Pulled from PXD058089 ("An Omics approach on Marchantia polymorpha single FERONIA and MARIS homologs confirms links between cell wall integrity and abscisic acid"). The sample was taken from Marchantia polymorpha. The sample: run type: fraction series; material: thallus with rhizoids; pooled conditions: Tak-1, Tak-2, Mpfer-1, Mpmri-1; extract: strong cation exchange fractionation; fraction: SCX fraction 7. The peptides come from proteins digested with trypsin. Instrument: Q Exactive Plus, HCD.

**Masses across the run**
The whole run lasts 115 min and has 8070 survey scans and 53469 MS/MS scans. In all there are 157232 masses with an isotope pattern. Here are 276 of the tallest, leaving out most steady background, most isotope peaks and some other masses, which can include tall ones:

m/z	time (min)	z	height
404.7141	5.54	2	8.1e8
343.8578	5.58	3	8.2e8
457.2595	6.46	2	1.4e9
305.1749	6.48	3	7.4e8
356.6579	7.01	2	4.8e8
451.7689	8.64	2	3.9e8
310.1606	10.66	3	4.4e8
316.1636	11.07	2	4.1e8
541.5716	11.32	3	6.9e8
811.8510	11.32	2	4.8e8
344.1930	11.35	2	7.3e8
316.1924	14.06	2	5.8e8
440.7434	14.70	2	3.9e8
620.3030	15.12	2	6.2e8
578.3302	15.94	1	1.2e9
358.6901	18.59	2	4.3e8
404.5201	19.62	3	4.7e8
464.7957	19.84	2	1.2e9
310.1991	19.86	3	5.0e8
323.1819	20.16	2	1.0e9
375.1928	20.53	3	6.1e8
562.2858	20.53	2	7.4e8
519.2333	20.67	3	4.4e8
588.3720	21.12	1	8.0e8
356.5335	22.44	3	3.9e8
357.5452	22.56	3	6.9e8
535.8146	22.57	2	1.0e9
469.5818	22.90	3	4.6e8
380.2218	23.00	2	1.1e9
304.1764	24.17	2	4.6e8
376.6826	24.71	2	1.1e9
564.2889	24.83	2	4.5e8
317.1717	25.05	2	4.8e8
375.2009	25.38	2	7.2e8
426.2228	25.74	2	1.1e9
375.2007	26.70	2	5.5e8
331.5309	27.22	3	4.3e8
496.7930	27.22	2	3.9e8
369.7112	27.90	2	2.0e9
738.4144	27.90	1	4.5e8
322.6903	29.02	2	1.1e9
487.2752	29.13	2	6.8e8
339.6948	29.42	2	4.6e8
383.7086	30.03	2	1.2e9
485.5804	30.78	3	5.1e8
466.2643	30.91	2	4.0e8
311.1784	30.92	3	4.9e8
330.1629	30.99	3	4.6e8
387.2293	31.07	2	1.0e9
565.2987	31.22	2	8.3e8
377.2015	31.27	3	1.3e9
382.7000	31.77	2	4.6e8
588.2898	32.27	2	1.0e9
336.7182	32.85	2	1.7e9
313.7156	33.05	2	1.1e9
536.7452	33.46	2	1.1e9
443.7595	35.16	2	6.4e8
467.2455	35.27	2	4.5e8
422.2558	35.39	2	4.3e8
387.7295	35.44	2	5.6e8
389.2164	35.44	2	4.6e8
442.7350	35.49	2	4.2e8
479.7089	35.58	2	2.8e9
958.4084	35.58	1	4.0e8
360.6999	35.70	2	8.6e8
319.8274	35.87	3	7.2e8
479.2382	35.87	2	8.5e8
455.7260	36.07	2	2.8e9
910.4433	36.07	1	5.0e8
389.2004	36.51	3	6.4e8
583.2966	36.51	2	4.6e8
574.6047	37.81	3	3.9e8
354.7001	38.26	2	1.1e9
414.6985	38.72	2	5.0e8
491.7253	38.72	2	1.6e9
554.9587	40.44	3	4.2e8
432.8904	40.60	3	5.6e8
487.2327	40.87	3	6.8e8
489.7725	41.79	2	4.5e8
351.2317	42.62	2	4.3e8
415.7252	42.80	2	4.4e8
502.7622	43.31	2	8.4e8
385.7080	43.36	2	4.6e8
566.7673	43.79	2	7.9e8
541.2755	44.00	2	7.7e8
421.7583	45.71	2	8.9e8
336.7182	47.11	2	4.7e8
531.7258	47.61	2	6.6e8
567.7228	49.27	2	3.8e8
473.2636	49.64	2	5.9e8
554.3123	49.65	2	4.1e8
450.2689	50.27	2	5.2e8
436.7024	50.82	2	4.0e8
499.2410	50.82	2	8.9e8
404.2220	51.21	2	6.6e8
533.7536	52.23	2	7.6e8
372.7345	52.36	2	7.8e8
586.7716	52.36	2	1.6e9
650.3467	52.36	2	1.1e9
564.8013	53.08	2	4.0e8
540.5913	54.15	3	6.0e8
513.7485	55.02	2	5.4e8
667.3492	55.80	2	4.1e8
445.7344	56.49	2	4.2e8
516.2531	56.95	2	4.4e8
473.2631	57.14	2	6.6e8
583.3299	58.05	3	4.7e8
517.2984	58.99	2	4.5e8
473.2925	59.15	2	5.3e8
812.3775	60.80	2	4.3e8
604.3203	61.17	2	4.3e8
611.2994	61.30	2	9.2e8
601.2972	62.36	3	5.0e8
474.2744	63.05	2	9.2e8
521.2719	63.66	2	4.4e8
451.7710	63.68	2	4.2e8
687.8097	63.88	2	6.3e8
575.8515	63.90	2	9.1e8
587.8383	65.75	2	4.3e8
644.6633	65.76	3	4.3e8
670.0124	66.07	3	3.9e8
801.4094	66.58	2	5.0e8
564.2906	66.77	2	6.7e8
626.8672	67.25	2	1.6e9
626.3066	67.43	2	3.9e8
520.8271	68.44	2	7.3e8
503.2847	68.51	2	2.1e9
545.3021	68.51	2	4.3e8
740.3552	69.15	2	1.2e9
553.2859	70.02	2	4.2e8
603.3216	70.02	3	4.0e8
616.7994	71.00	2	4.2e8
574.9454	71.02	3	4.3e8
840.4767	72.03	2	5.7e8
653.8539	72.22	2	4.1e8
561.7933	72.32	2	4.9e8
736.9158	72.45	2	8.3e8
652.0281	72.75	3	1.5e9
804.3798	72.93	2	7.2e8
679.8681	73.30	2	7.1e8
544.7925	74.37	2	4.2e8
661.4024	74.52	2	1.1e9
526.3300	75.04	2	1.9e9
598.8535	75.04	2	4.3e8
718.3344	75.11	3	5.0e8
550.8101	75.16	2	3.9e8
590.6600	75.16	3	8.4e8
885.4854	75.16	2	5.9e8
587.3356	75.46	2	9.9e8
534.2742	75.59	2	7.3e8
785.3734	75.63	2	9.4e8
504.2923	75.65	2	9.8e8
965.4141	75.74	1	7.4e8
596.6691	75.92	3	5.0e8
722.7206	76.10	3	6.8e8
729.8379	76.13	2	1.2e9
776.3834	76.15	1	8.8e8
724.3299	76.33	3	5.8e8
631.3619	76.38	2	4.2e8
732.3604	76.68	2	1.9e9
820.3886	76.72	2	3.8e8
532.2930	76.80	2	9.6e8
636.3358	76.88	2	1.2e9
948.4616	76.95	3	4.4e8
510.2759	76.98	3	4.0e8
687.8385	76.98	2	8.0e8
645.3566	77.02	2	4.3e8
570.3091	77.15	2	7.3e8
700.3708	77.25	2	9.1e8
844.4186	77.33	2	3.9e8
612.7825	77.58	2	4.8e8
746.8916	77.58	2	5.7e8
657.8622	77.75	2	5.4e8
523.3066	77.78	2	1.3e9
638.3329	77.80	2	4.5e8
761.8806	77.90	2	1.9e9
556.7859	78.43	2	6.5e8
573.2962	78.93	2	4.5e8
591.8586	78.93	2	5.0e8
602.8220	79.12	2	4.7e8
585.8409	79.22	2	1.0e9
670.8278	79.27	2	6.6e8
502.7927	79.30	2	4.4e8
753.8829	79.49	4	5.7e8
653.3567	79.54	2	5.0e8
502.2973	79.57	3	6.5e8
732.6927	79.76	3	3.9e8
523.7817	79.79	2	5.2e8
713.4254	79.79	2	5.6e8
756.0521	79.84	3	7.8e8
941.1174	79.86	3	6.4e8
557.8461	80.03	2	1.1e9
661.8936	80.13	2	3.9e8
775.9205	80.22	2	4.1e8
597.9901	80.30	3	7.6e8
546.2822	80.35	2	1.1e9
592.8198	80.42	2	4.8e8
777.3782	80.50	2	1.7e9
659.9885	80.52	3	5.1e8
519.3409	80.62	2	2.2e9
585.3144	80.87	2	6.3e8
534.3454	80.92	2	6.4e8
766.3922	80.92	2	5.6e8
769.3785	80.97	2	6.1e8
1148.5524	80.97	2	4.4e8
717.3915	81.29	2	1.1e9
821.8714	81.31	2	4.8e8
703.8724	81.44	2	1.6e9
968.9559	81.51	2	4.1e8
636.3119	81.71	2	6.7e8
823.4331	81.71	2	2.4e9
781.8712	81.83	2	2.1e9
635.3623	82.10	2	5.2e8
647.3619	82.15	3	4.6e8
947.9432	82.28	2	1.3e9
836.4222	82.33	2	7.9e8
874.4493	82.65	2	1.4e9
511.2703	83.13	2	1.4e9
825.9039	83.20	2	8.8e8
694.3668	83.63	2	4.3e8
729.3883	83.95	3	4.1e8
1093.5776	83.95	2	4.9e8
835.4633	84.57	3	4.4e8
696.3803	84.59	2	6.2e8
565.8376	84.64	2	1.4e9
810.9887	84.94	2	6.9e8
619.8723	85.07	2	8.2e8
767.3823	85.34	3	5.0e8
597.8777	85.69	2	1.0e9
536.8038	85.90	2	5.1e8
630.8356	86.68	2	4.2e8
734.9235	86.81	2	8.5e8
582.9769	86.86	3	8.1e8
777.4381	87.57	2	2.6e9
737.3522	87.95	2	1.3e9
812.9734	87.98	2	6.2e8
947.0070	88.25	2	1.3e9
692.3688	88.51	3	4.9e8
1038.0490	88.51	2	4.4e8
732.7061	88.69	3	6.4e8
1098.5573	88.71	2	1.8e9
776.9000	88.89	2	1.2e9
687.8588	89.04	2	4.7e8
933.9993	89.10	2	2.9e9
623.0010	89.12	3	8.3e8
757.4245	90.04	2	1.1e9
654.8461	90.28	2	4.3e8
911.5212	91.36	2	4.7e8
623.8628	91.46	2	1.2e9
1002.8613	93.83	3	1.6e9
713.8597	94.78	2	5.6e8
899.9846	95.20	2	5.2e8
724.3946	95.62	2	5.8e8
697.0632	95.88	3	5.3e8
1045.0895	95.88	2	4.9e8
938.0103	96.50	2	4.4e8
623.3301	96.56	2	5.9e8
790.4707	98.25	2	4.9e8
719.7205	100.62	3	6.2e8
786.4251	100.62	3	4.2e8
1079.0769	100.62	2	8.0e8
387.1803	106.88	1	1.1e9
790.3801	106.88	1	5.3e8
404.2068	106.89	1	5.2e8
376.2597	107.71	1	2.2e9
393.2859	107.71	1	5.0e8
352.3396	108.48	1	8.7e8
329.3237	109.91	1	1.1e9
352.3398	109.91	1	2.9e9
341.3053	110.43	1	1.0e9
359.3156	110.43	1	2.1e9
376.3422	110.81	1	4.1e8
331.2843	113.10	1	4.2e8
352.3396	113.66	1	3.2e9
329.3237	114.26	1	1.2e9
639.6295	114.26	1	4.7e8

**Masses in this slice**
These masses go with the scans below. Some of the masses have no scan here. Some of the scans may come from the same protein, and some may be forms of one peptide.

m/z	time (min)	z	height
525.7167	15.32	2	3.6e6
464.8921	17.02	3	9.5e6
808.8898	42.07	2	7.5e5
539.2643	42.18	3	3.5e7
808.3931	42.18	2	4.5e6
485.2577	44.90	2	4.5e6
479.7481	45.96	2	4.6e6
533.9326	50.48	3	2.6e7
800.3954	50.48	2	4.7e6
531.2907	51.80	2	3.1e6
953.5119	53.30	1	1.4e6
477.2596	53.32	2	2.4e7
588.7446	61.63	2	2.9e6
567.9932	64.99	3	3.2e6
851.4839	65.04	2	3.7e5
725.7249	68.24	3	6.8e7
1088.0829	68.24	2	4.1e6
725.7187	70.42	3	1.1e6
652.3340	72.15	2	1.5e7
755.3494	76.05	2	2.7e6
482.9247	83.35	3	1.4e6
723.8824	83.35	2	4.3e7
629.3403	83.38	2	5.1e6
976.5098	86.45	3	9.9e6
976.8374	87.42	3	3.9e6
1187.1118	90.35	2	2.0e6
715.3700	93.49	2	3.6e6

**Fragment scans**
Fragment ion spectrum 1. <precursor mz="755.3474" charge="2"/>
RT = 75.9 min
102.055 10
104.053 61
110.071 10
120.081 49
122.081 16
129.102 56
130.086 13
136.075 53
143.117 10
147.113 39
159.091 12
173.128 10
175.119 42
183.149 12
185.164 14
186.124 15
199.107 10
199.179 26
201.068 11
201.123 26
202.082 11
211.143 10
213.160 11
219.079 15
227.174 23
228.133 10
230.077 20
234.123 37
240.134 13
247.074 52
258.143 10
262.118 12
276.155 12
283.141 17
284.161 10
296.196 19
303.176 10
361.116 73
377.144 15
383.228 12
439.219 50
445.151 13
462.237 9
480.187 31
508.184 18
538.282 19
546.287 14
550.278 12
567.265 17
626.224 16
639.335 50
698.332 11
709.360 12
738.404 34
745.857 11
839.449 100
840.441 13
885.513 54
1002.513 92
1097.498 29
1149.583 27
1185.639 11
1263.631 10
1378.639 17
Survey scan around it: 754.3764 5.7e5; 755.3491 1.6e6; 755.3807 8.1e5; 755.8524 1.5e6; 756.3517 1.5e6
Peak assignments:
147.11  y1 +K
276.16  y2 +E
439.22  y3 +Y
538.28  y4 +V
639.34  y5 +T
738.40  y6 +V
839.45  y7 +T
1002.51  y8 +Y
1149.58  y9 +F
1263.63  y10 +N
1378.64  y11 +D
247.07  b2 +MD
361.12  b3 +N
508.18  b4 +F
129.10  y1-H2O
130.09  y1-NH3
258.14  y2-H2O
219.08  a2
480.19  a4
173.13  internal-TV-CO
201.12  internal-TV
202.08  internal-DN-CO
230.08  internal-DN
234.12  internal-NF-CO
262.12  internal-NF
377.14  internal-DNF
102.06  immonium E
104.05  immonium M
120.08  immonium F
136.08  immonium Y
Leading candidate: MDNFYTVTVYEK
Confidence: confident, 99%
Alternative assignments: -

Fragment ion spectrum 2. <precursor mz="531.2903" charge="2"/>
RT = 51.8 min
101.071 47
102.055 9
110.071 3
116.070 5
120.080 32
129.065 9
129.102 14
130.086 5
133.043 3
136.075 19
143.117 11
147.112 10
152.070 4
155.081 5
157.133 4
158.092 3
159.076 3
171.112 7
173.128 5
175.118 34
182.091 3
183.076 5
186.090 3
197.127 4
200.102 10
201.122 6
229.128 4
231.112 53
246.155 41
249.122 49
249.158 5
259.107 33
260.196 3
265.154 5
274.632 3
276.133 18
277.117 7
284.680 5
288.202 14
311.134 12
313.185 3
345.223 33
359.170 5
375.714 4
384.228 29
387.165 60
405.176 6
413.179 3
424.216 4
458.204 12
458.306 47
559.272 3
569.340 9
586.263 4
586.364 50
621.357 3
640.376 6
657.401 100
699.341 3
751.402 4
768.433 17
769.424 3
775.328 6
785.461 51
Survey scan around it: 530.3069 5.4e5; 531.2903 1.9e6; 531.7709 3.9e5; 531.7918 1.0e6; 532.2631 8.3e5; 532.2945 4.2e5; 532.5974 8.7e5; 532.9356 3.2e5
Peak assignments:
175.12  y1 +R
246.16  y2 +A
345.22  y3 +V
458.31  y4 +L
586.36  y5 +Q
657.40  y6 +A
785.46  y7 +Q
277.12  b2 +EF
405.18  b3 +Q
158.09  y1-NH3
229.13  y2-NH3
569.34  y5-NH3
640.38  y6-NH3
768.43  y7-NH3
259.11  b2-H2O
387.17  b3-H2O
458.20  b4-H2O
586.26  b5-H2O
699.34  b6-H2O
102.06  a1
249.12  a2
143.12  internal-VA-CO
171.11  internal-VA
200.10  internal-QA
276.13  internal-FQ
313.19  internal-AQL
101.07  immonium Q
120.08  immonium F
Leading candidate: EFQAQLVAR
Confidence: confident, 99%
Alternative assignments: -

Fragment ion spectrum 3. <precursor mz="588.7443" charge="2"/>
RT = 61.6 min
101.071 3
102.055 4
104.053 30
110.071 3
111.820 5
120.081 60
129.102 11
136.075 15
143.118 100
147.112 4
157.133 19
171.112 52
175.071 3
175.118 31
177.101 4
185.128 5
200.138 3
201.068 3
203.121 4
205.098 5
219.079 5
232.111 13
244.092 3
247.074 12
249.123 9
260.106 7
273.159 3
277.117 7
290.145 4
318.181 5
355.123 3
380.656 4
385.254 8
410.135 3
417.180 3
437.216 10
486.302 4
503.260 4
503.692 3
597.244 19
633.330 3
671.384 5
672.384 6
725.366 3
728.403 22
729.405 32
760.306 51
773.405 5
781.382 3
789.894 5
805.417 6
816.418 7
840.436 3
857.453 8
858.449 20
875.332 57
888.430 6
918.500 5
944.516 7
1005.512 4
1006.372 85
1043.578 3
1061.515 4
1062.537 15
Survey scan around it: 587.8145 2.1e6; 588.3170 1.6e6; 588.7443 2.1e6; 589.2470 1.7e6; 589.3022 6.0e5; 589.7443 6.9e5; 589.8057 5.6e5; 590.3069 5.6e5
Peak assignments:
175.12  y1 +R
290.15  y2 +D
437.22  y3 +F
597.24  y4 +C[Carbamidomethyl]
760.31  y5 +Y
380.66  y5++
875.33  y6 +D
1006.37  y7 +M
503.69  y7++
171.11  b2 +AV
417.18  b4 +MD
143.12  a2
219.08  internal-MD-CO
247.07  internal-MD
410.14  internal-MDY
104.05  immonium M
120.08  immonium F
136.08  immonium Y
Leading candidate: AVMDYC[Carbamidomethyl]FDR
Confidence: confident, 99%
Alternative assignments: -
Further peaks fit a co-eluting peptide: LGFEGGQTPLR, 2+, precursor 587.82. Ions: b3 318.18, y3 385.25, y4 486.30, y6 671.38, y7 728.40

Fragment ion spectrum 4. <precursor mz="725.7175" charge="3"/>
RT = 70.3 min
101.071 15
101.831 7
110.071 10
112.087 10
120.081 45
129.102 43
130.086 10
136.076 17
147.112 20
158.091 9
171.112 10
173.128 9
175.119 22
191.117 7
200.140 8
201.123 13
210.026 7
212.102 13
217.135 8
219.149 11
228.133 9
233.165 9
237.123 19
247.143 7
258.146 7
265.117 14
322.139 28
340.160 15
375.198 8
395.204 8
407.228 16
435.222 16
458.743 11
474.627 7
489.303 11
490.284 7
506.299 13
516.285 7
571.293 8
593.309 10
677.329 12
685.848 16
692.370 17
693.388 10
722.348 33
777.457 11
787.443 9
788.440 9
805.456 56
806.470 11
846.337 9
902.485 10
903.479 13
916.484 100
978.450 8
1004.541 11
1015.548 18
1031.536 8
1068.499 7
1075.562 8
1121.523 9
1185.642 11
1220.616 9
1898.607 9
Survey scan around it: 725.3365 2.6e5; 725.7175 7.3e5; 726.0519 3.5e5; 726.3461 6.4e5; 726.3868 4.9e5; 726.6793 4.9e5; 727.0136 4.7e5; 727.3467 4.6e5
Peak assignments:
147.11  y1 +K
489.30  y4 +TLQ
903.48  y8
1031.54  y9 +Q
685.85  y12++ +PNQ
171.11  b2 +VA
258.15  b3 +S
395.20  b4 +H
692.37  b7 +PSL
805.46  b8 +L
129.10  y1-H2O
130.09  y1-NH3
571.29  y10-H2O++
677.33  y12-NH3++
787.44  b8-H2O
777.46  a8
340.16  internal-PNQ
101.07  immonium Q
110.07  immonium H
788.44  b8-H2O isotope
Leading candidate: VASHPSLLPNQQDN[Deamidated]ALTLQK
Confidence: likely, 65%
Alternative assignments: VASHPSLLPNQQDNALTLQ[Deamidated]K - unlikely, 25%
Positional isomers that this scan does not fully resolve.

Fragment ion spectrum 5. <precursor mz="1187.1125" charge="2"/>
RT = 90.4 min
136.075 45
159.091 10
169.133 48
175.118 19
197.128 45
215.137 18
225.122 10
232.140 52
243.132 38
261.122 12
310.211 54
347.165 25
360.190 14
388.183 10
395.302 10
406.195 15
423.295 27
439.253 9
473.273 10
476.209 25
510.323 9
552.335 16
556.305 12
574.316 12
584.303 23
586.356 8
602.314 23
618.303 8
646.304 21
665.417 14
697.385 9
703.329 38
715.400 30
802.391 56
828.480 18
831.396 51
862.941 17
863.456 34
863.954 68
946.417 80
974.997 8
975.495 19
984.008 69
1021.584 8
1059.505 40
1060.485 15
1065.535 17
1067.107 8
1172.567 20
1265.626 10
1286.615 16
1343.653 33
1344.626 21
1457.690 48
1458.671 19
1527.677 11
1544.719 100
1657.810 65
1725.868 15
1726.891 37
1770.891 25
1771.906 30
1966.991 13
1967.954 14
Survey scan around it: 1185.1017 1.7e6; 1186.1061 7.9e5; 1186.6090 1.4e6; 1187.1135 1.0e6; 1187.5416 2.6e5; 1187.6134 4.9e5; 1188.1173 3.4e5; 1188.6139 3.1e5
Peak assignments:
175.12  y1 +R
232.14  y2 +G
347.17  y3 +D
476.21  y4 +E
646.30  y6 +GL
703.33  y7 +G
831.40  y8 +Q
946.42  y9 +D
1059.51  y10 +I
1286.62  y12 +NL
1343.65  y13 +G
1457.69  y14 +N
1544.72  y15 +S
1657.81  y16 +L
1770.89  y17 +L
1966.99  y19 +PV
984.01  y19++
1065.54  y20++ +Y
243.13  b2 +EL
406.20  b3 +Y
602.31  b5 +PV
715.40  b6 +L
828.48  b7 +L
1726.89  b16
1527.68  y15-NH3
975.00  y19-H2O++
975.50  y19-NH3++
225.12  b2-H2O
388.18  b3-H2O
584.30  b5-H2O
697.39  b6-H2O
215.14  a2
574.32  a5
169.13  internal-PV-CO
197.13  internal-PV
261.12  internal-YP
310.21  internal-PVL
360.19  internal-YPV
423.30  internal-PVLL
473.27  internal-LYPV
510.32  internal-PVLLS
136.08  immonium Y
1771.91  y17 isotope
Leading candidate: ELYPVLLSNGNLIDQGGLEDGR selected as M+1
Confidence: confident, 99%
Alternative assignments: -

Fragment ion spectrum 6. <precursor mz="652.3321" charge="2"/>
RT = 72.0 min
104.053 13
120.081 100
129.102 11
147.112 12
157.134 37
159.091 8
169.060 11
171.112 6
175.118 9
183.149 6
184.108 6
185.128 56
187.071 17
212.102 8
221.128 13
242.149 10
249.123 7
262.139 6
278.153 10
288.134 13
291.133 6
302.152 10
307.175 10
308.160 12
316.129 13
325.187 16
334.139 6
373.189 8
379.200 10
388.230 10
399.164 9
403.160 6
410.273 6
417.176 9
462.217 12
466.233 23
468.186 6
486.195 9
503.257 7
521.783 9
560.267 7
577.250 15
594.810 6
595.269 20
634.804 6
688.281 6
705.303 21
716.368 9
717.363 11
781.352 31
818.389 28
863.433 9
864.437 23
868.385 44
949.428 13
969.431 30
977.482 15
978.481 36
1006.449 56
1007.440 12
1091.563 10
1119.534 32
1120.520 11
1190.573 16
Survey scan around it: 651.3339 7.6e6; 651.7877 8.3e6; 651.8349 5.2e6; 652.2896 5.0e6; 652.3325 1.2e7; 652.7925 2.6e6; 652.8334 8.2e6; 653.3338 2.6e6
Peak assignments:
147.11  y1 +K
262.14  y2 +D
462.22  y4 +AE
577.25  y5 +D
705.30  y6 +Q
818.39  y7 +I
949.43  y8 +M
1006.45  y9 +G
1119.53  y10 +L
560.27  y10++
1190.57  y11 +A
185.13  b2 +IA
129.10  y1-H2O
688.28  y6-NH3
157.13  a2
242.15  internal-ALG
302.15  internal-LGM
373.19  internal-MIQ
104.05  immonium M
Leading candidate: IALGMIQDAEDK
Confidence: confident, 99%
Alternative assignments: -
Further peaks fit a co-eluting peptide: EGFTSWESTMK, 2+, precursor 651.79. Ions: b2 187.07, y2 278.15, b3 334.14, y3 379.20, y4 466.23, y6 781.35, y7 868.39, y8 969.43

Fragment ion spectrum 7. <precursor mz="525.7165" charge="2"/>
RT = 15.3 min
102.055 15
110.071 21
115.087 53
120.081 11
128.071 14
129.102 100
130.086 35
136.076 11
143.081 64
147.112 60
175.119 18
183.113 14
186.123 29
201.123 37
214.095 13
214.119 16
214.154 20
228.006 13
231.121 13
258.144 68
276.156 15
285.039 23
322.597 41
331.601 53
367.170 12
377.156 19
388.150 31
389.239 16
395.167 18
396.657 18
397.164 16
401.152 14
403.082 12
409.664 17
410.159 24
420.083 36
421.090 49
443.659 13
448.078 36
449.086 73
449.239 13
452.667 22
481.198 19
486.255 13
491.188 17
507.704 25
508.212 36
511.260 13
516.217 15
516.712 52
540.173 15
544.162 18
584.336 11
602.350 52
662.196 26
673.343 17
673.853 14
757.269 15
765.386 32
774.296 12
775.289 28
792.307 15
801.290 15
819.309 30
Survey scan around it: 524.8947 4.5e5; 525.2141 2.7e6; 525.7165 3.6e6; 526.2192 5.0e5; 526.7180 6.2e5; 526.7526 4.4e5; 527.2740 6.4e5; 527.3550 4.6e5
Peak assignments: none
Leading candidate: unassigned

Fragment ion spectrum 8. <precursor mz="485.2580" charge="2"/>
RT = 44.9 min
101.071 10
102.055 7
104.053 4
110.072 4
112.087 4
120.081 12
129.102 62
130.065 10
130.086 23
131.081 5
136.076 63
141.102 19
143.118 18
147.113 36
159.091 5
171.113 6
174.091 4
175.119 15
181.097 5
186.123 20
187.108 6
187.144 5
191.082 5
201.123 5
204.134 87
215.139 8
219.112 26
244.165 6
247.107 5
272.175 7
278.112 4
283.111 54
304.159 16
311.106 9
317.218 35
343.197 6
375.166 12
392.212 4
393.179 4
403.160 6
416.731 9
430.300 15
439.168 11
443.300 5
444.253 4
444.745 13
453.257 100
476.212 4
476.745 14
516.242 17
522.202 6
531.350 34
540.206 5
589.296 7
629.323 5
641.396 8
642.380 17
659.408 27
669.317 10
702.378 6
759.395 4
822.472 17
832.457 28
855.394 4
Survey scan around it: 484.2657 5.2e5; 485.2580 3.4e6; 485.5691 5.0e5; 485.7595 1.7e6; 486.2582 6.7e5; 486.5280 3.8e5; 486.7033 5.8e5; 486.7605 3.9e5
Peak assignments:
147.11  y1 +K
204.13  y2 +G
317.22  y3 +L
430.30  y4 +L
531.35  y5 +T
659.41  y6 +Q
822.47  y7 +Y
311.11  b2 +M[Oxidation]Y
439.17  b3 +Q
540.21  b4 +T
129.10  y1-H2O
130.09  y1-NH3
186.12  y2-H2O
187.11  y2-NH3
641.40  y6-H2O
642.38  y6-NH3
247.11  b2-CH4SO
375.17  b3-CH4SO
476.21  b4-CH4SO
522.20  b4-H2O
589.30  b5-CH4SO
702.38  b6-CH4SO
283.11  a2
453.26  parent-CH4SO++
476.75  parent-NH3++
143.12  internal-LG-CO
171.11  internal-LG
187.14  internal-TL-CO
215.14  internal-TL
343.20  internal-QTL
393.18  internal-YQT
101.07  immonium Q
104.05  immonium M
136.08  immonium Y
Leading candidate: M[Oxidation]YQTLLGK
Confidence: confident, 99%
Alternative assignments: -

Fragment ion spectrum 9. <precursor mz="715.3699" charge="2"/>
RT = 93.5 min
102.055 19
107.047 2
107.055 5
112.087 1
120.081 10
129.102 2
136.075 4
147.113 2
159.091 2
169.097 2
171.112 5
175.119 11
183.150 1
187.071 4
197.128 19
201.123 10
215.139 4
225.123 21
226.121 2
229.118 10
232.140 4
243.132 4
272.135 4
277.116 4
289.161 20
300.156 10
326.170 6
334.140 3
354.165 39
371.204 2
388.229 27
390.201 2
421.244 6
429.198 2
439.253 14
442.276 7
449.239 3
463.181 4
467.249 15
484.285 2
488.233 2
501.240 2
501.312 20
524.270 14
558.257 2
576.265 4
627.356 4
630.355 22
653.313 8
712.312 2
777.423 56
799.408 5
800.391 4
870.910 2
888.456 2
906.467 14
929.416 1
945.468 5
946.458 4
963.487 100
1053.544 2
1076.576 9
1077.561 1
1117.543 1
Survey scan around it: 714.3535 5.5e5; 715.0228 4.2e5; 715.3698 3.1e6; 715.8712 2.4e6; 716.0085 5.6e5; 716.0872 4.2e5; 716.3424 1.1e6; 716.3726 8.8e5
Peak assignments:
175.12  y1 +R
289.16  y2 +N
388.23  y3 +V
501.31  y4 +I
630.36  y5 +E
777.42  y6 +F
906.47  y7 +E
963.49  y8 +G
1076.58  y9 +I
225.12  b2 +[Gln->pyro-Glu]-QL
354.17  b3 +E
467.25  b4 +I
524.27  b5 +G
653.31  b6 +E
929.42  b8 +FE
272.14  y2-NH3
371.20  y3-NH3
484.29  y4-NH3
888.46  y7-H2O
945.47  y8-H2O
946.46  y8-NH3
449.24  b4-H2O
197.13  a2
326.17  a3
439.25  a4
171.11  internal-IG
187.07  internal-GE
215.14  internal-LE-CO
243.13  internal-LE
277.12  internal-EF
300.16  internal-EIG
334.14  internal-GEF
390.20  internal-FEI
429.20  internal-EIGE
463.18  internal-GEFE
102.06  immonium E
112.09  immonium R-NH3
120.08  immonium F
Leading candidate: [Gln->pyro-Glu]-QLEIGEFEIVNR
Confidence: confident, 99%
Alternative assignments: -

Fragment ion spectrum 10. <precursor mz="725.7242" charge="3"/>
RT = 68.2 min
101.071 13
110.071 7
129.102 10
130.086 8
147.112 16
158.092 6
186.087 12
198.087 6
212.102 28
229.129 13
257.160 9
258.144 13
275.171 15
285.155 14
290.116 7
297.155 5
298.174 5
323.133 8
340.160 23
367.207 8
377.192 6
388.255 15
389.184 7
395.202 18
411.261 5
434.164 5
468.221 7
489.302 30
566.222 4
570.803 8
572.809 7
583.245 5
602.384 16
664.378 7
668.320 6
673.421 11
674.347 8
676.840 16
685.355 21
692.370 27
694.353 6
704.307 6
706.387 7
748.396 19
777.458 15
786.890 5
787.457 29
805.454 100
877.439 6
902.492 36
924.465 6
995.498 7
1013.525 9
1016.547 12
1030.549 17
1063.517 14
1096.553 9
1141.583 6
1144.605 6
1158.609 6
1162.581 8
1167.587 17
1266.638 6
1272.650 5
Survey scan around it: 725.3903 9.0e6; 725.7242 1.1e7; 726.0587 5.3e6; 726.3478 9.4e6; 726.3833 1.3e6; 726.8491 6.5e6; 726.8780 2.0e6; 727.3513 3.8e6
Peak assignments:
147.11  y1 +K
275.17  y2 +Q
388.26  y3 +L
489.30  y4 +T
602.38  y5 +L
673.42  y6 +A
787.46  y7 +N
1030.55  y9 +QD
1158.61  y10 +Q
685.36  y12++ +PN
258.14  b3 +VAS
395.20  b4 +H
692.37  b7 +PSL
805.45  b8 +L
1016.55  b10 +PN
1144.61  b11 +Q
572.81  b11++
694.35  b13++ +QD
786.89  b15++ +NA
129.10  y1-H2O
130.09  y1-NH3
257.16  y2-H2O
1013.53  y9-NH3
1141.58  y10-NH3
570.80  y10-H2O++
676.84  y12-NH3++
377.19  b4-H2O
367.21  a4
664.38  a7
777.46  a8
158.09  internal-NA-CO
186.09  internal-NA
212.10  internal-PN
298.17  internal-PSL
340.16  internal-PNQ
411.26  internal-PSLL
468.22  internal-PNQQ
583.25  internal-PNQQD
101.07  immonium Q
110.07  immonium H
Leading candidate: VASHPSLLPNQQDNALTLQK selected as M+1
Confidence: confident, 99%
Alternative assignments: -

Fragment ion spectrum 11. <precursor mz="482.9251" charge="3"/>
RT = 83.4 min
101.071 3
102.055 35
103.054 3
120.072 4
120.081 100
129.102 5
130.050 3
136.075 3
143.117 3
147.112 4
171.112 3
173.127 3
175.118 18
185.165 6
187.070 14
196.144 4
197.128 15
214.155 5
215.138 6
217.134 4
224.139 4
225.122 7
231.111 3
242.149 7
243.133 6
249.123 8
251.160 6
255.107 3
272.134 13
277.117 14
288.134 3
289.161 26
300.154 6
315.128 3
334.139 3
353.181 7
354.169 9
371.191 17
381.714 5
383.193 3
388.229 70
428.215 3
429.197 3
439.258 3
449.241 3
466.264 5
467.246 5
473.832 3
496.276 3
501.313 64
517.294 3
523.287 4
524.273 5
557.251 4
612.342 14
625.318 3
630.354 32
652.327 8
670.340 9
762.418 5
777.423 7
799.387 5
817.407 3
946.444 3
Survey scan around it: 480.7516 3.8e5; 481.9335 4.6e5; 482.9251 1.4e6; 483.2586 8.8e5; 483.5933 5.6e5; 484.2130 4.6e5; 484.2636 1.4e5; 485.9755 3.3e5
Relative to scan 9, this peptide measures about 17.03 Da heavier. Shared peaks include that scan's y1, y2, y3, y4, y5 and y6. Moved by the same mass: that scan's b2 to 242.15, b3 to 371.19, b6 to 670.34, b8 to 946.44.
Peak assignments:
175.12  y1 +R
289.16  y2 +N
388.23  y3 +V
501.31  y4 +I
251.16  y4++
630.35  y5 +E
777.42  y6 +F
242.15  b2 +QL
371.19  b3 +E
670.34  b6 +IGE
817.41  b7 +F
946.44  b8 +E
272.13  y2-NH3
612.34  y5-H2O
224.14  b2-H2O
225.12  b2-NH3
353.18  b3-H2O
466.26  b4-H2O
467.25  b4-NH3
523.29  b5-H2O
524.27  b5-NH3
652.33  b6-H2O
101.07  a1
214.16  a2
143.12  internal-IG-CO
171.11  internal-IG
187.07  internal-GE
215.14  internal-LE-CO
243.13  internal-LE
249.12  internal-EF-CO
277.12  internal-EF
300.15  internal-EIG
334.14  internal-GEF
429.20  internal-EIGE
102.06  immonium E
120.08  immonium F
Leading candidate: QLEIGEFEIVNR
Confidence: confident, 99%
Alternative assignments: -

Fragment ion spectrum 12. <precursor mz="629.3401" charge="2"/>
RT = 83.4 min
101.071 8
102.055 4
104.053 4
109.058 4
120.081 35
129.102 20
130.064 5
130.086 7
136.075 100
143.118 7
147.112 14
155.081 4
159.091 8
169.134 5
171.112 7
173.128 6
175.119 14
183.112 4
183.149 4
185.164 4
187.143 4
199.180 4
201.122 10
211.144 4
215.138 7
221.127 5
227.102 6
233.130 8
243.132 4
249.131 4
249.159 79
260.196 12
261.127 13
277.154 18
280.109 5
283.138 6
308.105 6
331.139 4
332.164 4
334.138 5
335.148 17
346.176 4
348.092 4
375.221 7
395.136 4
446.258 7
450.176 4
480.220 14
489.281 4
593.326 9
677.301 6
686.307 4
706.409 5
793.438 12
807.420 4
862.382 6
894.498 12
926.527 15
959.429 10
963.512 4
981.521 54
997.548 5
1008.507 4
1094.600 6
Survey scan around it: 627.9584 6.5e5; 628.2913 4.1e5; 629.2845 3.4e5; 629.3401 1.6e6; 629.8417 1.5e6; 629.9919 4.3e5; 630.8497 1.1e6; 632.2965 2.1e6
Peak assignments:
147.11  y1 +K
260.20  y2 +I
375.22  y3 +D
446.26  y4 +A
593.33  y5 +F
706.41  y6 +L
793.44  y7 +S
894.50  y8 +T
981.52  y9 +S
1094.60  y10 +L
277.15  b2 +YL
129.10  y1-H2O
130.09  y1-NH3
963.51  y9-H2O
346.18  b3-H2O
249.16  a2
173.13  internal-LS-CO
183.11  internal-LS-H2O
201.12  internal-LS
334.14  internal-FAD
120.08  immonium F
136.08  immonium Y
Leading candidate: YLSTSLFADIK
Confidence: confident, 99%
Alternative assignments: -

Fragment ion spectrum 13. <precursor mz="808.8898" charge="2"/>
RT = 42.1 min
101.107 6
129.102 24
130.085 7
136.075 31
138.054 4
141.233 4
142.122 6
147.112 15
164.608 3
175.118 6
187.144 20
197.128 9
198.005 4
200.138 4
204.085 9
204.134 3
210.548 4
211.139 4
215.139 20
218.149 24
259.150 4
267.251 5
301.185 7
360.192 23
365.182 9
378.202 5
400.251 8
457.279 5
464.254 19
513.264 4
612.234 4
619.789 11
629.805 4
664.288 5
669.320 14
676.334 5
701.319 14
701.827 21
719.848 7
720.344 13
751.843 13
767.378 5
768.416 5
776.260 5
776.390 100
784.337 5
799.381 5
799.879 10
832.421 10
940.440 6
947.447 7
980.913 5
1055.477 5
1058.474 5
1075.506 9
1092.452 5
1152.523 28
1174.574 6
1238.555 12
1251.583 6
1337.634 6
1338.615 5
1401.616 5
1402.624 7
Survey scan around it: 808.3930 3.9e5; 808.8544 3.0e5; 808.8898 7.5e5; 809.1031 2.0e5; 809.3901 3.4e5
Peak assignments:
147.11  y1 +K
218.15  y2 +A
365.18  y3 +M[Oxidation]
464.25  y4 +V
676.33  y6 +PD
832.42  y7 +R
947.45  y8 +D
1075.51  y9 +Q
1238.56  y10 +Y
619.79  y10++
1401.62  y11 +Y
701.32  y11++
751.84  y12++ +T
215.14  b2 +IT
378.20  b3 +Y
669.32  b5 +YQ
784.34  b6 +D
940.44  b7 +R
1152.52  b9 +PD
1251.58  b10 +V
129.10  y1-H2O
130.09  y1-NH3
200.14  y2-H2O
301.19  y3-CH4SO
400.25  y4-CH4SO
1058.47  y9-NH3
1174.57  y10-CH4SO
1337.63  y11-CH4SO
719.85  y12-CH4SO++
197.13  b2-H2O
360.19  b3-H2O
187.14  a2
776.39  parent-CH4SO++
799.38  parent-H2O++
799.88  parent-NH3++
101.11  immonium K
136.08  immonium Y
701.83  y11++ isotope
720.34  y12-CH4SO++ isotope
1402.62  y11 isotope
Leading candidate: ITYYQDRPDVM[Oxidation]AK selected as M+1
Confidence: probable, 90%
Alternative assignments: -

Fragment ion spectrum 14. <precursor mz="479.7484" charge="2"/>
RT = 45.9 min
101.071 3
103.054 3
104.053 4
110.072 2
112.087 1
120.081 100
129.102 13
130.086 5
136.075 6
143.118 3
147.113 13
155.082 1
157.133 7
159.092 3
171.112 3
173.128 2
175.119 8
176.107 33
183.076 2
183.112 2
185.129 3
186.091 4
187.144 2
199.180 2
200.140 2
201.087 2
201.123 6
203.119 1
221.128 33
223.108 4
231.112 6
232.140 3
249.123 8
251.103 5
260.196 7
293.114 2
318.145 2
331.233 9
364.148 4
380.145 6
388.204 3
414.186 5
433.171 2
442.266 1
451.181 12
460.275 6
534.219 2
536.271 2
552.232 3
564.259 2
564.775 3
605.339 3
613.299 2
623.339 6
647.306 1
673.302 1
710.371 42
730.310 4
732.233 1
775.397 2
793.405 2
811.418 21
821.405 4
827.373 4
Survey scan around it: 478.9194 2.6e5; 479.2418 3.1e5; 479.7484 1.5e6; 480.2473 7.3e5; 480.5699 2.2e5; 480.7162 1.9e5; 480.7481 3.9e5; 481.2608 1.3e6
Peak assignments:
147.11  y1 +K
260.20  y2 +L
331.23  y3 +A
460.28  y4 +E
623.34  y5 +Y
710.37  y6 +S
811.42  y7 +T
249.12  b2 +FT
129.10  y1-H2O
130.09  y1-NH3
442.27  y4-H2O
793.41  y7-H2O
231.11  b2-H2O
318.15  b3-H2O
221.13  a2
157.13  internal-AL-CO
183.08  internal-EA-H2O
185.13  internal-AL
201.09  internal-EA
223.11  internal-SY-CO
251.10  internal-SY
293.11  internal-YE
364.15  internal-YEA
380.15  internal-SYE
451.18  internal-SYEA
120.08  immonium F
136.08  immonium Y
Leading candidate: FTSYEALK
Confidence: confident, 99%
Alternative assignments: -

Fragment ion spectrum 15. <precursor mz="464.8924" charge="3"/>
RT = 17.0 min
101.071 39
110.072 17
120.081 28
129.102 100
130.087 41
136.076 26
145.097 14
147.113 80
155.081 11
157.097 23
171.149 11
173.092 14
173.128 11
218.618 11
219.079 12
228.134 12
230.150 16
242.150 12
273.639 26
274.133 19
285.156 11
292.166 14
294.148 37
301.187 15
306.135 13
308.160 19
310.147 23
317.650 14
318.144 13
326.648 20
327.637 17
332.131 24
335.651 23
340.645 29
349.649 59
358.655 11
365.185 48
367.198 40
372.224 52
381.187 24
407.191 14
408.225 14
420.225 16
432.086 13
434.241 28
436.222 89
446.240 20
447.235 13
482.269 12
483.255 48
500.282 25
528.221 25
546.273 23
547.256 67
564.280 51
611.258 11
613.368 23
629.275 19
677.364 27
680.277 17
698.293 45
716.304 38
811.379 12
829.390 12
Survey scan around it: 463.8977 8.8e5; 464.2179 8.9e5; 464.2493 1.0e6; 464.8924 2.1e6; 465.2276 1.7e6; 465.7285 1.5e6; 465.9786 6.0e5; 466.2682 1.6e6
Peak assignments:
147.11  y1 +K
294.15  y2 +M[Oxidation]
365.19  y3 +A
436.22  y4 +A
218.62  y4++
564.28  y5 +Q
677.36  y6 +L
173.09  b2 +TA
310.15  b3 +H
381.19  b4 +A
528.22  b5 +M[Oxidation]
629.28  b6 +T
716.30  b7 +S
358.66  b7++
829.39  b8 +L
129.10  y1-H2O
130.09  y1-NH3
230.15  y2-CH4SO
301.19  y3-CH4SO
372.22  y4-CH4SO
500.28  y5-CH4SO
547.26  y5-NH3
274.13  y5-NH3++
613.37  y6-CH4SO
155.08  b2-H2O
611.26  b6-H2O
306.14  b6-H2O++
698.29  b7-H2O
349.65  b7-H2O++
811.38  b8-H2O
145.10  a2
219.08  internal-AM[Oxidation]
242.15  internal-LQ
101.07  immonium Q
110.07  immonium H
Leading candidate: TAHAM[Oxidation]TSLQAAM[Oxidation]K
Confidence: confident, 99%
Alternative assignments: -

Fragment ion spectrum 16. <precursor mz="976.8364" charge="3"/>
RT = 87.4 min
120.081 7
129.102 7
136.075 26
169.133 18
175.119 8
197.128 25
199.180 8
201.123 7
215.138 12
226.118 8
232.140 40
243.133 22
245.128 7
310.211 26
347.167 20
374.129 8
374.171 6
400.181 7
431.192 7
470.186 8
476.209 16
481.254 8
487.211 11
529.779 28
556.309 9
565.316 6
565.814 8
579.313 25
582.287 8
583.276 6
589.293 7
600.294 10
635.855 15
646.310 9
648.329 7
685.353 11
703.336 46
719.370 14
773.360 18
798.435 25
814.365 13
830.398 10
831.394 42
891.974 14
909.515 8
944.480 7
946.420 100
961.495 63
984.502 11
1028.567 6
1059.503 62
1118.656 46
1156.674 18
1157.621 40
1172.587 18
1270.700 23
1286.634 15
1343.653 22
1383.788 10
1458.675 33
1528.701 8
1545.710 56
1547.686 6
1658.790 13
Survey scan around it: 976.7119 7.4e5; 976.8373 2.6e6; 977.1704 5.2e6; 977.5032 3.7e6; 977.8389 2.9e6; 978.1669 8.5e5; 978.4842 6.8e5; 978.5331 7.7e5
Peak assignments:
175.12  y1 +R
232.14  y2 +G
347.17  y3 +D
476.21  y4 +E
589.29  y5 +L
646.31  y6 +G
703.34  y7 +G
831.39  y8 +Q
946.42  y9 +D
1059.50  y10 +I
1172.59  y11 +L
1286.63  y12 +N
1343.65  y13 +G
1458.68  y14 +N[Deamidated]
1545.71  y15 +S
773.36  y15++
1658.79  y16 +L
984.50  y19++ +PVL
243.13  b2 +IE
556.31  b5 +ANK
685.35  b6 +E
798.44  b7 +L
961.50  b8 +Y
481.25  b8++
529.78  b9++ +P
1157.62  b10 +V
579.31  b10++
1270.70  b11 +L
635.86  b11++
1383.79  b12 +L
814.37  y8-NH3
215.14  a2
169.13  internal-PV-CO
197.13  internal-PV
201.12  internal-LS
310.21  internal-PVL
374.13  internal-SN[Deamidated]GN
400.18  internal-N[Deamidated]GNL
136.08  immonium Y
Leading candidate: IEANKELYPVLLSN[Deamidated]GNLIDQGGLEDGR
Confidence: confident, 99%
Alternative assignments: -

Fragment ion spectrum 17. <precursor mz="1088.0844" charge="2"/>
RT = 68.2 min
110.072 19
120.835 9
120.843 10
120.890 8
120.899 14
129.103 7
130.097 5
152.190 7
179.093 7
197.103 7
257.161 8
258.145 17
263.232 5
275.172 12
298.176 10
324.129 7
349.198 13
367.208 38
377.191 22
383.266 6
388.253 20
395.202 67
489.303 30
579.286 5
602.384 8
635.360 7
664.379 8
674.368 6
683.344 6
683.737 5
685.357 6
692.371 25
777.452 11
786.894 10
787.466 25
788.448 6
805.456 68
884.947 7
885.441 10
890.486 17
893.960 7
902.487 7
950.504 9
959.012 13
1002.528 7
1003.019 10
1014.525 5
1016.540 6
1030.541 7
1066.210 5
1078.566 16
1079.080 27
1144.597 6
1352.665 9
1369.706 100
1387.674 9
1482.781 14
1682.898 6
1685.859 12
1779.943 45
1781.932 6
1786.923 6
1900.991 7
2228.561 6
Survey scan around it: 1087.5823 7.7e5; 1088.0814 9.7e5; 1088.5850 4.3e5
Peak assignments:
275.17  y2 +QK
388.25  y3 +L
489.30  y4 +T
602.38  y5 +L
787.47  y7 +NA
902.49  y8 +D
1030.54  y9 +Q
1369.71  y12 +PNQ
685.36  y12++
1482.78  y13 +L
1682.90  y15 +SL
1779.94  y16 +P
890.49  y16++
959.01  y17++ +H
1002.53  y18++ +S
258.15  b3 +VAS
395.20  b4 +H
579.29  b6 +PS
692.37  b7 +L
805.46  b8 +L
1016.54  b10 +PN
1144.60  b11 +Q
1387.67  b13 +QD
786.89  b15++ +NA
1685.86  b16 +L
1786.92  b17 +T
893.96  b17++
950.50  b18++ +L
1014.53  b19++ +Q
129.10  y1-H2O
257.16  y2-H2O
1352.67  y12-NH3
377.19  b4-H2O
674.37  b7-H2O
884.95  b17-H2O++
885.44  b17-NH3++
367.21  a4
664.38  a7
1078.57  parent-H2O++
1079.08  parent-NH3++
298.18  internal-PSL
110.07  immonium H
Leading candidate: VASHPSLLPNQQDNALTLQK selected as M+1
Confidence: confident, 99%
Alternative assignments: -

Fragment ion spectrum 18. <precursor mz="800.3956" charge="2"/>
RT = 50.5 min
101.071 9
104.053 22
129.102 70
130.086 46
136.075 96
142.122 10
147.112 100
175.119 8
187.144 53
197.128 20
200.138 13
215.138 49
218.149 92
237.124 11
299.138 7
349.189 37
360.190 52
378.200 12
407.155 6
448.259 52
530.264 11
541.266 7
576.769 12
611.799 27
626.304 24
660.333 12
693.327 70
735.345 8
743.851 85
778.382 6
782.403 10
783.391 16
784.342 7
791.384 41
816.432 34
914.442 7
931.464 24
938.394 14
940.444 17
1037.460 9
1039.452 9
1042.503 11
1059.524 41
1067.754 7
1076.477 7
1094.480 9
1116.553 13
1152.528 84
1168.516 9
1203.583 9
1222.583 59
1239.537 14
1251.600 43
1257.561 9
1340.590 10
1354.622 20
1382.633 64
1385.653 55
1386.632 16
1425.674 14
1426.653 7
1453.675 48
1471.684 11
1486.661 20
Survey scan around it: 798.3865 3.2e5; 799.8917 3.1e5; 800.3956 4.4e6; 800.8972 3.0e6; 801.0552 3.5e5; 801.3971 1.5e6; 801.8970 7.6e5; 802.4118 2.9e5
Peak assignments:
147.11  y1 +K
218.15  y2 +A
349.19  y3 +M
448.26  y4 +V
660.33  y6 +PD
816.43  y7 +R
931.46  y8 +D
1059.52  y9 +Q
530.26  y9++
1222.58  y10 +Y
611.80  y10++
1385.65  y11 +Y
693.33  y11++
743.85  y12++ +T
215.14  b2 +IT
378.20  b3 +Y
541.27  b4 +Y
784.34  b6 +QD
940.44  b7 +R
1152.53  b9 +PD
576.77  b9++
1251.60  b10 +V
626.30  b10++
1382.63  b11 +M
1453.68  b12 +A
129.10  y1-H2O
130.09  y1-NH3
200.14  y2-H2O
914.44  y8-NH3
1042.50  y9-NH3
735.35  y12-NH3++
197.13  b2-H2O
360.19  b3-H2O
187.14  a2
1425.67  a12
791.38  parent-H2O++
407.16  internal-YQD
101.07  immonium Q
104.05  immonium M
136.08  immonium Y
Leading candidate: ITYYQDRPDVMAK
Confidence: confident, 99%
Alternative assignments: -

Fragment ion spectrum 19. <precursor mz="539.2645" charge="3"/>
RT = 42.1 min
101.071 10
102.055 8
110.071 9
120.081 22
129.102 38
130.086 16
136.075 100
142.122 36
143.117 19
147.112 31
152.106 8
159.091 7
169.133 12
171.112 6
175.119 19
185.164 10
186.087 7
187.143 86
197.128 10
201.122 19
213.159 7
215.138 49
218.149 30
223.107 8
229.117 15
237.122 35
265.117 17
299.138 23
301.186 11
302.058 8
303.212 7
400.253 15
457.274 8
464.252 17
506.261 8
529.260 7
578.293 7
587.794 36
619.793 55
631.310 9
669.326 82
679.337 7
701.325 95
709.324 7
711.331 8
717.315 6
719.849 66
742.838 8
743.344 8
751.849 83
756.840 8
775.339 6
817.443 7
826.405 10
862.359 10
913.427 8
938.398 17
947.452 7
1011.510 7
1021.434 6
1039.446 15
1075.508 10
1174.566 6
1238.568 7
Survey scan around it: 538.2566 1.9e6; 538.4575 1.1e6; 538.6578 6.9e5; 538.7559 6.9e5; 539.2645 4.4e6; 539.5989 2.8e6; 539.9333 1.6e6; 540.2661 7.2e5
Against scan 18, this peptide measures about 16.00 Da heavier. Recurring here: scan 18's b2, y1 and y2. Moved by the same mass, divided by the ion's charge: that scan's y4 to 464.25, y8 to 947.45, y9 to 1075.51, y10 to 1238.57, y10++ to 619.79.
Peak assignments:
147.11  y1 +K
218.15  y2 +A
464.25  y4 +VM[Oxidation]
947.45  y8
1075.51  y9 +Q
1238.57  y10 +Y
619.79  y10++
701.33  y11++ +Y
751.85  y12++ +T
215.14  b2 +IT
669.33  b5 +YYQ
129.10  y1-H2O
130.09  y1-NH3
201.12  y2-NH3
301.19  y3-CH4SO
400.25  y4-CH4SO
529.26  y9-H2O++
587.79  y10-CH4SO++
719.85  y12-CH4SO++
742.84  y12-H2O++
197.13  b2-H2O
187.14  a2
237.12  internal-TY-CO
265.12  internal-TY
101.07  immonium Q
136.08  immonium Y
743.34  y12-H2O++ isotope
Leading candidate: ITYYQDRPDVM[Oxidation]AK
Confidence: confident, 99%
Alternative assignments: -

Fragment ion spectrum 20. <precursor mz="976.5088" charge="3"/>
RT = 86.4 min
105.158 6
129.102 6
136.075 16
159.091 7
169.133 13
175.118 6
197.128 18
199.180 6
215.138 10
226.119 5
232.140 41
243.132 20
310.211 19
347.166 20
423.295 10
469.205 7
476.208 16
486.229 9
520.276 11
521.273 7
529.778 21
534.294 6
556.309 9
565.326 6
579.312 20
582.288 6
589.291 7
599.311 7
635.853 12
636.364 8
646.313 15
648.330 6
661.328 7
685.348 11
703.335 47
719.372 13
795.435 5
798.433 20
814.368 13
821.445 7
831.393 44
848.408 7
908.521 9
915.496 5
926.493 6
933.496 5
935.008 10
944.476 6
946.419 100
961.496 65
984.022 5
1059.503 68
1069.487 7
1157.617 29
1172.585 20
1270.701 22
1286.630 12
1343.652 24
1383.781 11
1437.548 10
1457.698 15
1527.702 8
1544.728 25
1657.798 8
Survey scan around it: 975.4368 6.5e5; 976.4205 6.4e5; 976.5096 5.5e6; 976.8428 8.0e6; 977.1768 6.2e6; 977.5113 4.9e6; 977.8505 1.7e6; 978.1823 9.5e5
Relative to scan 16, the neutral mass is about 0.98 Da lighter. The peaks in common include scan 16's y6, y7, y8, y9, y10, y11, y12 and y13. Shifted by that mass: that scan's y14 to 1457.70, y15 to 1544.73, y16 to 1657.80.
Peak assignments:
175.12  y1 +R
232.14  y2 +G
347.17  y3 +D
476.21  y4 +E
589.29  y5 +L
646.31  y6 +G
703.34  y7 +G
831.39  y8 +Q
946.42  y9 +D
1059.50  y10 +I
1172.59  y11 +L
1286.63  y12 +N
1343.65  y13 +G
1457.70  y14 +N
1544.73  y15 +S
1657.80  y16 +L
243.13  b2 +IE
556.31  b5 +ANK
685.35  b6 +E
798.43  b7 +L
961.50  b8 +Y
529.78  b9++ +P
1157.62  b10 +V
579.31  b10++
1270.70  b11 +L
635.85  b11++
1383.78  b12 +L
821.45  b15++ +SNG
935.01  b17++ +NL
814.37  y8-NH3
1527.70  y15-NH3
944.48  b8-NH3
926.49  b17-NH3++
215.14  a2
933.50  a8
169.13  internal-PV-CO
197.13  internal-PV
310.21  internal-PVL
423.30  internal-PVLL
534.29  internal-KELY
136.08  immonium Y
Leading candidate: IEANKELYPVLLSNGNLIDQGGLEDGR
Confidence: confident, 99%
Alternative assignments: -

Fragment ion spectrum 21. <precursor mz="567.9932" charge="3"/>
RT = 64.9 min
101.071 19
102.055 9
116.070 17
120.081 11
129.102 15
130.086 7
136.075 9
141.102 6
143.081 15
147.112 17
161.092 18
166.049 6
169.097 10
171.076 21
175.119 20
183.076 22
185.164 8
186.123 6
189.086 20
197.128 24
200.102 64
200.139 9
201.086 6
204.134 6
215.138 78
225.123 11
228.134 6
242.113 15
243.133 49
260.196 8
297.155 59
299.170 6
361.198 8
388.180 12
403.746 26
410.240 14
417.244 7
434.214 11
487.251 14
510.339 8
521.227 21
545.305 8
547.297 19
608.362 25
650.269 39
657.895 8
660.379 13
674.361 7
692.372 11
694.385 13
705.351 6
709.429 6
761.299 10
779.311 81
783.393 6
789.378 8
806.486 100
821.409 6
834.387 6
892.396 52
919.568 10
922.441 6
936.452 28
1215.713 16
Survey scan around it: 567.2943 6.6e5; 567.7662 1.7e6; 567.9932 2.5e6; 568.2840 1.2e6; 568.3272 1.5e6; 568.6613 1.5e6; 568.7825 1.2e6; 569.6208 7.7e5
Peak assignments:
147.11  y1 +K
260.20  y2 +L
510.34  y4 +HI
709.43  y6 +AQ
806.49  y7 +P
403.75  y7++
919.57  y8 +I
1215.71  y11 +PAQ
608.36  y11++
657.90  y12++ +V
189.09  b2 +ST
388.18  b4 +AQ
487.25  b5 +V
783.39  b8 +PAQ
129.10  y1-H2O
130.09  y1-NH3
171.08  b2-H2O
242.11  b3-H2O
161.09  a2
297.16  internal-PAQ
299.17  internal-AQV
410.24  internal-PAQI
434.21  internal-PAQH
547.30  internal-PAQHI
660.38  internal-PAQHIL
101.07  immonium Q
Leading candidate: STAQVPAQIPAQHILK
Confidence: confident, 99%
Alternative assignments: -

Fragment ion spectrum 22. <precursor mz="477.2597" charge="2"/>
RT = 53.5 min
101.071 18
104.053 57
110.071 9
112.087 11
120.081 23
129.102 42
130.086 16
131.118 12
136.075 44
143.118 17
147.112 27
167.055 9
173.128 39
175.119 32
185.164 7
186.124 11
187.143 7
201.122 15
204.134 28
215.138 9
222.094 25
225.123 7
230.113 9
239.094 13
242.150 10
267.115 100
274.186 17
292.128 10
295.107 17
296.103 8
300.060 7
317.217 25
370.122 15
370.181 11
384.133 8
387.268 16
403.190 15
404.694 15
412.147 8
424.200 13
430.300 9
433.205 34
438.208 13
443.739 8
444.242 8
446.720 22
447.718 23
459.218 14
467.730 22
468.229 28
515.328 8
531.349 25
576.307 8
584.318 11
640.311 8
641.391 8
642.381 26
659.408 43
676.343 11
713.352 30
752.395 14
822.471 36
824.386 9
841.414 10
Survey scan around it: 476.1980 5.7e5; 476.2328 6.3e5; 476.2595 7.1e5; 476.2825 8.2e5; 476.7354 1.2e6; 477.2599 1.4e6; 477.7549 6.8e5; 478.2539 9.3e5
Against scan 8, this peptide measures about 16.00 Da lighter. Recurring here: scan 8's y1, y2, y3, y4, y5, y6 and y7. Moved by the same mass: scan 8's b2 to 295.11.
Peak assignments:
147.11  y1 +K
204.13  y2 +G
317.22  y3 +L
430.30  y4 +L
531.35  y5 +T
659.41  y6 +Q
822.47  y7 +Y
295.11  b2 +MY
129.10  y1-H2O
130.09  y1-NH3
186.12  y2-H2O
641.39  y6-H2O
642.38  y6-NH3
267.12  a2
101.07  immonium Q
104.05  immonium M
136.08  immonium Y
Leading candidate: MYQTLLGK
Confidence: confident, 99%
Alternative assignments: -

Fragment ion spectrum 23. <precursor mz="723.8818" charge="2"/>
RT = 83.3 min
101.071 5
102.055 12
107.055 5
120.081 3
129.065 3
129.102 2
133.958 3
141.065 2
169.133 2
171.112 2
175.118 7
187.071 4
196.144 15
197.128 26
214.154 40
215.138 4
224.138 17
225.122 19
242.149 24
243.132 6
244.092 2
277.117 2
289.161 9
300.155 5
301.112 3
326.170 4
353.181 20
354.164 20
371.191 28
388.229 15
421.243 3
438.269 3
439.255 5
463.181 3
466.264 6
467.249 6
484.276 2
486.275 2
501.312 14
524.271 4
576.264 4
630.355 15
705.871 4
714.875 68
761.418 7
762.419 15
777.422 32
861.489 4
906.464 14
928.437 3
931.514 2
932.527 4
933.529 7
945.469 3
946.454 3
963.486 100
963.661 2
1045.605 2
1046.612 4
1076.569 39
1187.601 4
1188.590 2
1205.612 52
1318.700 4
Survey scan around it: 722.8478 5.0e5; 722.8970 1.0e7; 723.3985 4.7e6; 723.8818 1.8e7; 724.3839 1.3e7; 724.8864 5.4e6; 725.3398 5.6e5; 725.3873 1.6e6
The same neutral mass as scan 11, at another charge and at about the same time. Shared peaks include that scan's b3, b8, y1, y2, y3, y4, y5 and y6.
Peak assignments:
175.12  y1 +R
289.16  y2 +N
388.23  y3 +V
501.31  y4 +I
630.36  y5 +E
777.42  y6 +F
906.46  y7 +E
963.49  y8 +G
1076.57  y9 +I
1205.61  y10 +E
1318.70  y11 +L
242.15  b2 +QL
371.19  b3 +E
484.28  b4 +I
946.45  b8
945.47  y8-H2O
1187.60  y10-H2O
1188.59  y10-NH3
224.14  b2-H2O
225.12  b2-NH3
353.18  b3-H2O
354.16  b3-NH3
466.26  b4-H2O
467.25  b4-NH3
524.27  b5-NH3
928.44  b8-H2O
101.07  a1
214.15  a2
714.88  parent-H2O++
171.11  internal-IG
187.07  internal-GE
215.14  internal-LE-CO
243.13  internal-LE
277.12  internal-EF
300.16  internal-EIG
463.18  internal-GEFE
102.06  immonium E
120.08  immonium F
Leading candidate: QLEIGEFEIVNR
Confidence: confident, 99%
Alternative assignments: -

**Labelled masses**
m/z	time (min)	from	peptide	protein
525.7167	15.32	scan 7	not assigned	-
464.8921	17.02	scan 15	TAHAM[Oxidation]TSLQAAM[Oxidation]K	Puromycin-sensitive aminopeptidase (A0A2R6X1M0)
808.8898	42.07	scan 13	ITYYQDRPDVM[Oxidation]AK selected as M+1	Puromycin-sensitive aminopeptidase (A0A2R6X1M0)
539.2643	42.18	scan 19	ITYYQDRPDVM[Oxidation]AK	Puromycin-sensitive aminopeptidase (A0A2R6X1M0)
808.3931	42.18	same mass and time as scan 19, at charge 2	ITYYQDRPDVM[Oxidation]AK	Puromycin-sensitive aminopeptidase (A0A2R6X1M0)
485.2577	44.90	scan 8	M[Oxidation]YQTLLGK	Puromycin-sensitive aminopeptidase (A0A2R6X1M0)
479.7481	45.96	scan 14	FTSYEALK	5-amino-6-(5-phosphoribosylamino)uracil reductase (A0A176W314)
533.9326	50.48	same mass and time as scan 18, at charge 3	ITYYQDRPDVMAK	Puromycin-sensitive aminopeptidase (A0A2R6X1M0)
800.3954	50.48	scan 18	ITYYQDRPDVMAK	Puromycin-sensitive aminopeptidase (A0A2R6X1M0)
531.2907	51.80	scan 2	EFQAQLVAR	5-amino-6-(5-phosphoribosylamino)uracil reductase (A0A176W314)
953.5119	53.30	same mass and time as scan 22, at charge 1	MYQTLLGK	Puromycin-sensitive aminopeptidase (A0A2R6X1M0)
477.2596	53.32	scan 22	MYQTLLGK	Puromycin-sensitive aminopeptidase (A0A2R6X1M0)
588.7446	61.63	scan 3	AVMDYC[Carbamidomethyl]FDR	5-amino-6-(5-phosphoribosylamino)uracil reductase (A0A176W314)
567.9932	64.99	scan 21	STAQVPAQIPAQHILK	5-amino-6-(5-phosphoribosylamino)uracil reductase (A0A176W314)
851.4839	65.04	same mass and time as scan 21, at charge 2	STAQVPAQIPAQHILK	5-amino-6-(5-phosphoribosylamino)uracil reductase (A0A176W314)
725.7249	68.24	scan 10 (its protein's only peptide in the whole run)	VASHPSLLPNQQDNALTLQK selected as M+1	Uncharacterized protein (A0A176VMQ2) (rests on one peptide)
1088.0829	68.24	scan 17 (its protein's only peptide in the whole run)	VASHPSLLPNQQDNALTLQK selected as M+1	Uncharacterized protein (A0A176VMQ2) (rests on one peptide)
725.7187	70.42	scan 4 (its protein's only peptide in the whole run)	VASHPSLLPNQQDN[Deamidated]ALTLQK (site uncertain)	Uncharacterized protein (A0A176VMQ2) (rests on one peptide)
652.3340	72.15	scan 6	IALGMIQDAEDK	Cysteine synthase (A0A176WJR5)
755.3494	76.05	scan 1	MDNFYTVTVYEK	Puromycin-sensitive aminopeptidase (A0A2R6X1M0)
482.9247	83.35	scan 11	QLEIGEFEIVNR	Puromycin-sensitive aminopeptidase (A0A2R6X1M0)
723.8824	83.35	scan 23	QLEIGEFEIVNR	Puromycin-sensitive aminopeptidase (A0A2R6X1M0)
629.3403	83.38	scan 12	YLSTSLFADIK	Cysteine synthase (A0A176WJR5)
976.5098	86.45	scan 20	IEANKELYPVLLSNGNLIDQGGLEDGR	Puromycin-sensitive aminopeptidase (A0A2R6X1M0)
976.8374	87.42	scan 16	IEANKELYPVLLSN[Deamidated]GNLIDQGGLEDGR	Puromycin-sensitive aminopeptidase (A0A2R6X1M0)
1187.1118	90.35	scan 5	ELYPVLLSNGNLIDQGGLEDGR selected as M+1	Puromycin-sensitive aminopeptidase (A0A2R6X1M0)
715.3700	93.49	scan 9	[Gln->pyro-Glu]-QLEIGEFEIVNR	Puromycin-sensitive aminopeptidase (A0A2R6X1M0)

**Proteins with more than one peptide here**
- Scans 1, 5, 8, 9, 11, 13, 15, 16, 18, 19, 20, 22 and 23: 7 peptides of Puromycin-sensitive aminopeptidase (MARPO_0042s0035, A0A2R6X1M0). These scans cover residues 173-184, 234-246, 251-277, 329-341, 478-489 and 496-503 of its 990 residues.
- Scans 2, 3, 14 and 21: 4 peptides of 5-amino-6-(5-phosphoribosylamino)uracil reductase (AXG93_1774s1330, A0A176W314). These scans cover residues 14-29, 280-288, 302-310 and 517-524 of its 589 residues.
- Scans 6 and 12: 2 peptides of Cysteine synthase (AXG93_1200s1410, A0A176WJR5). These scans cover residues 87-98 and 340-350 of its 371 residues.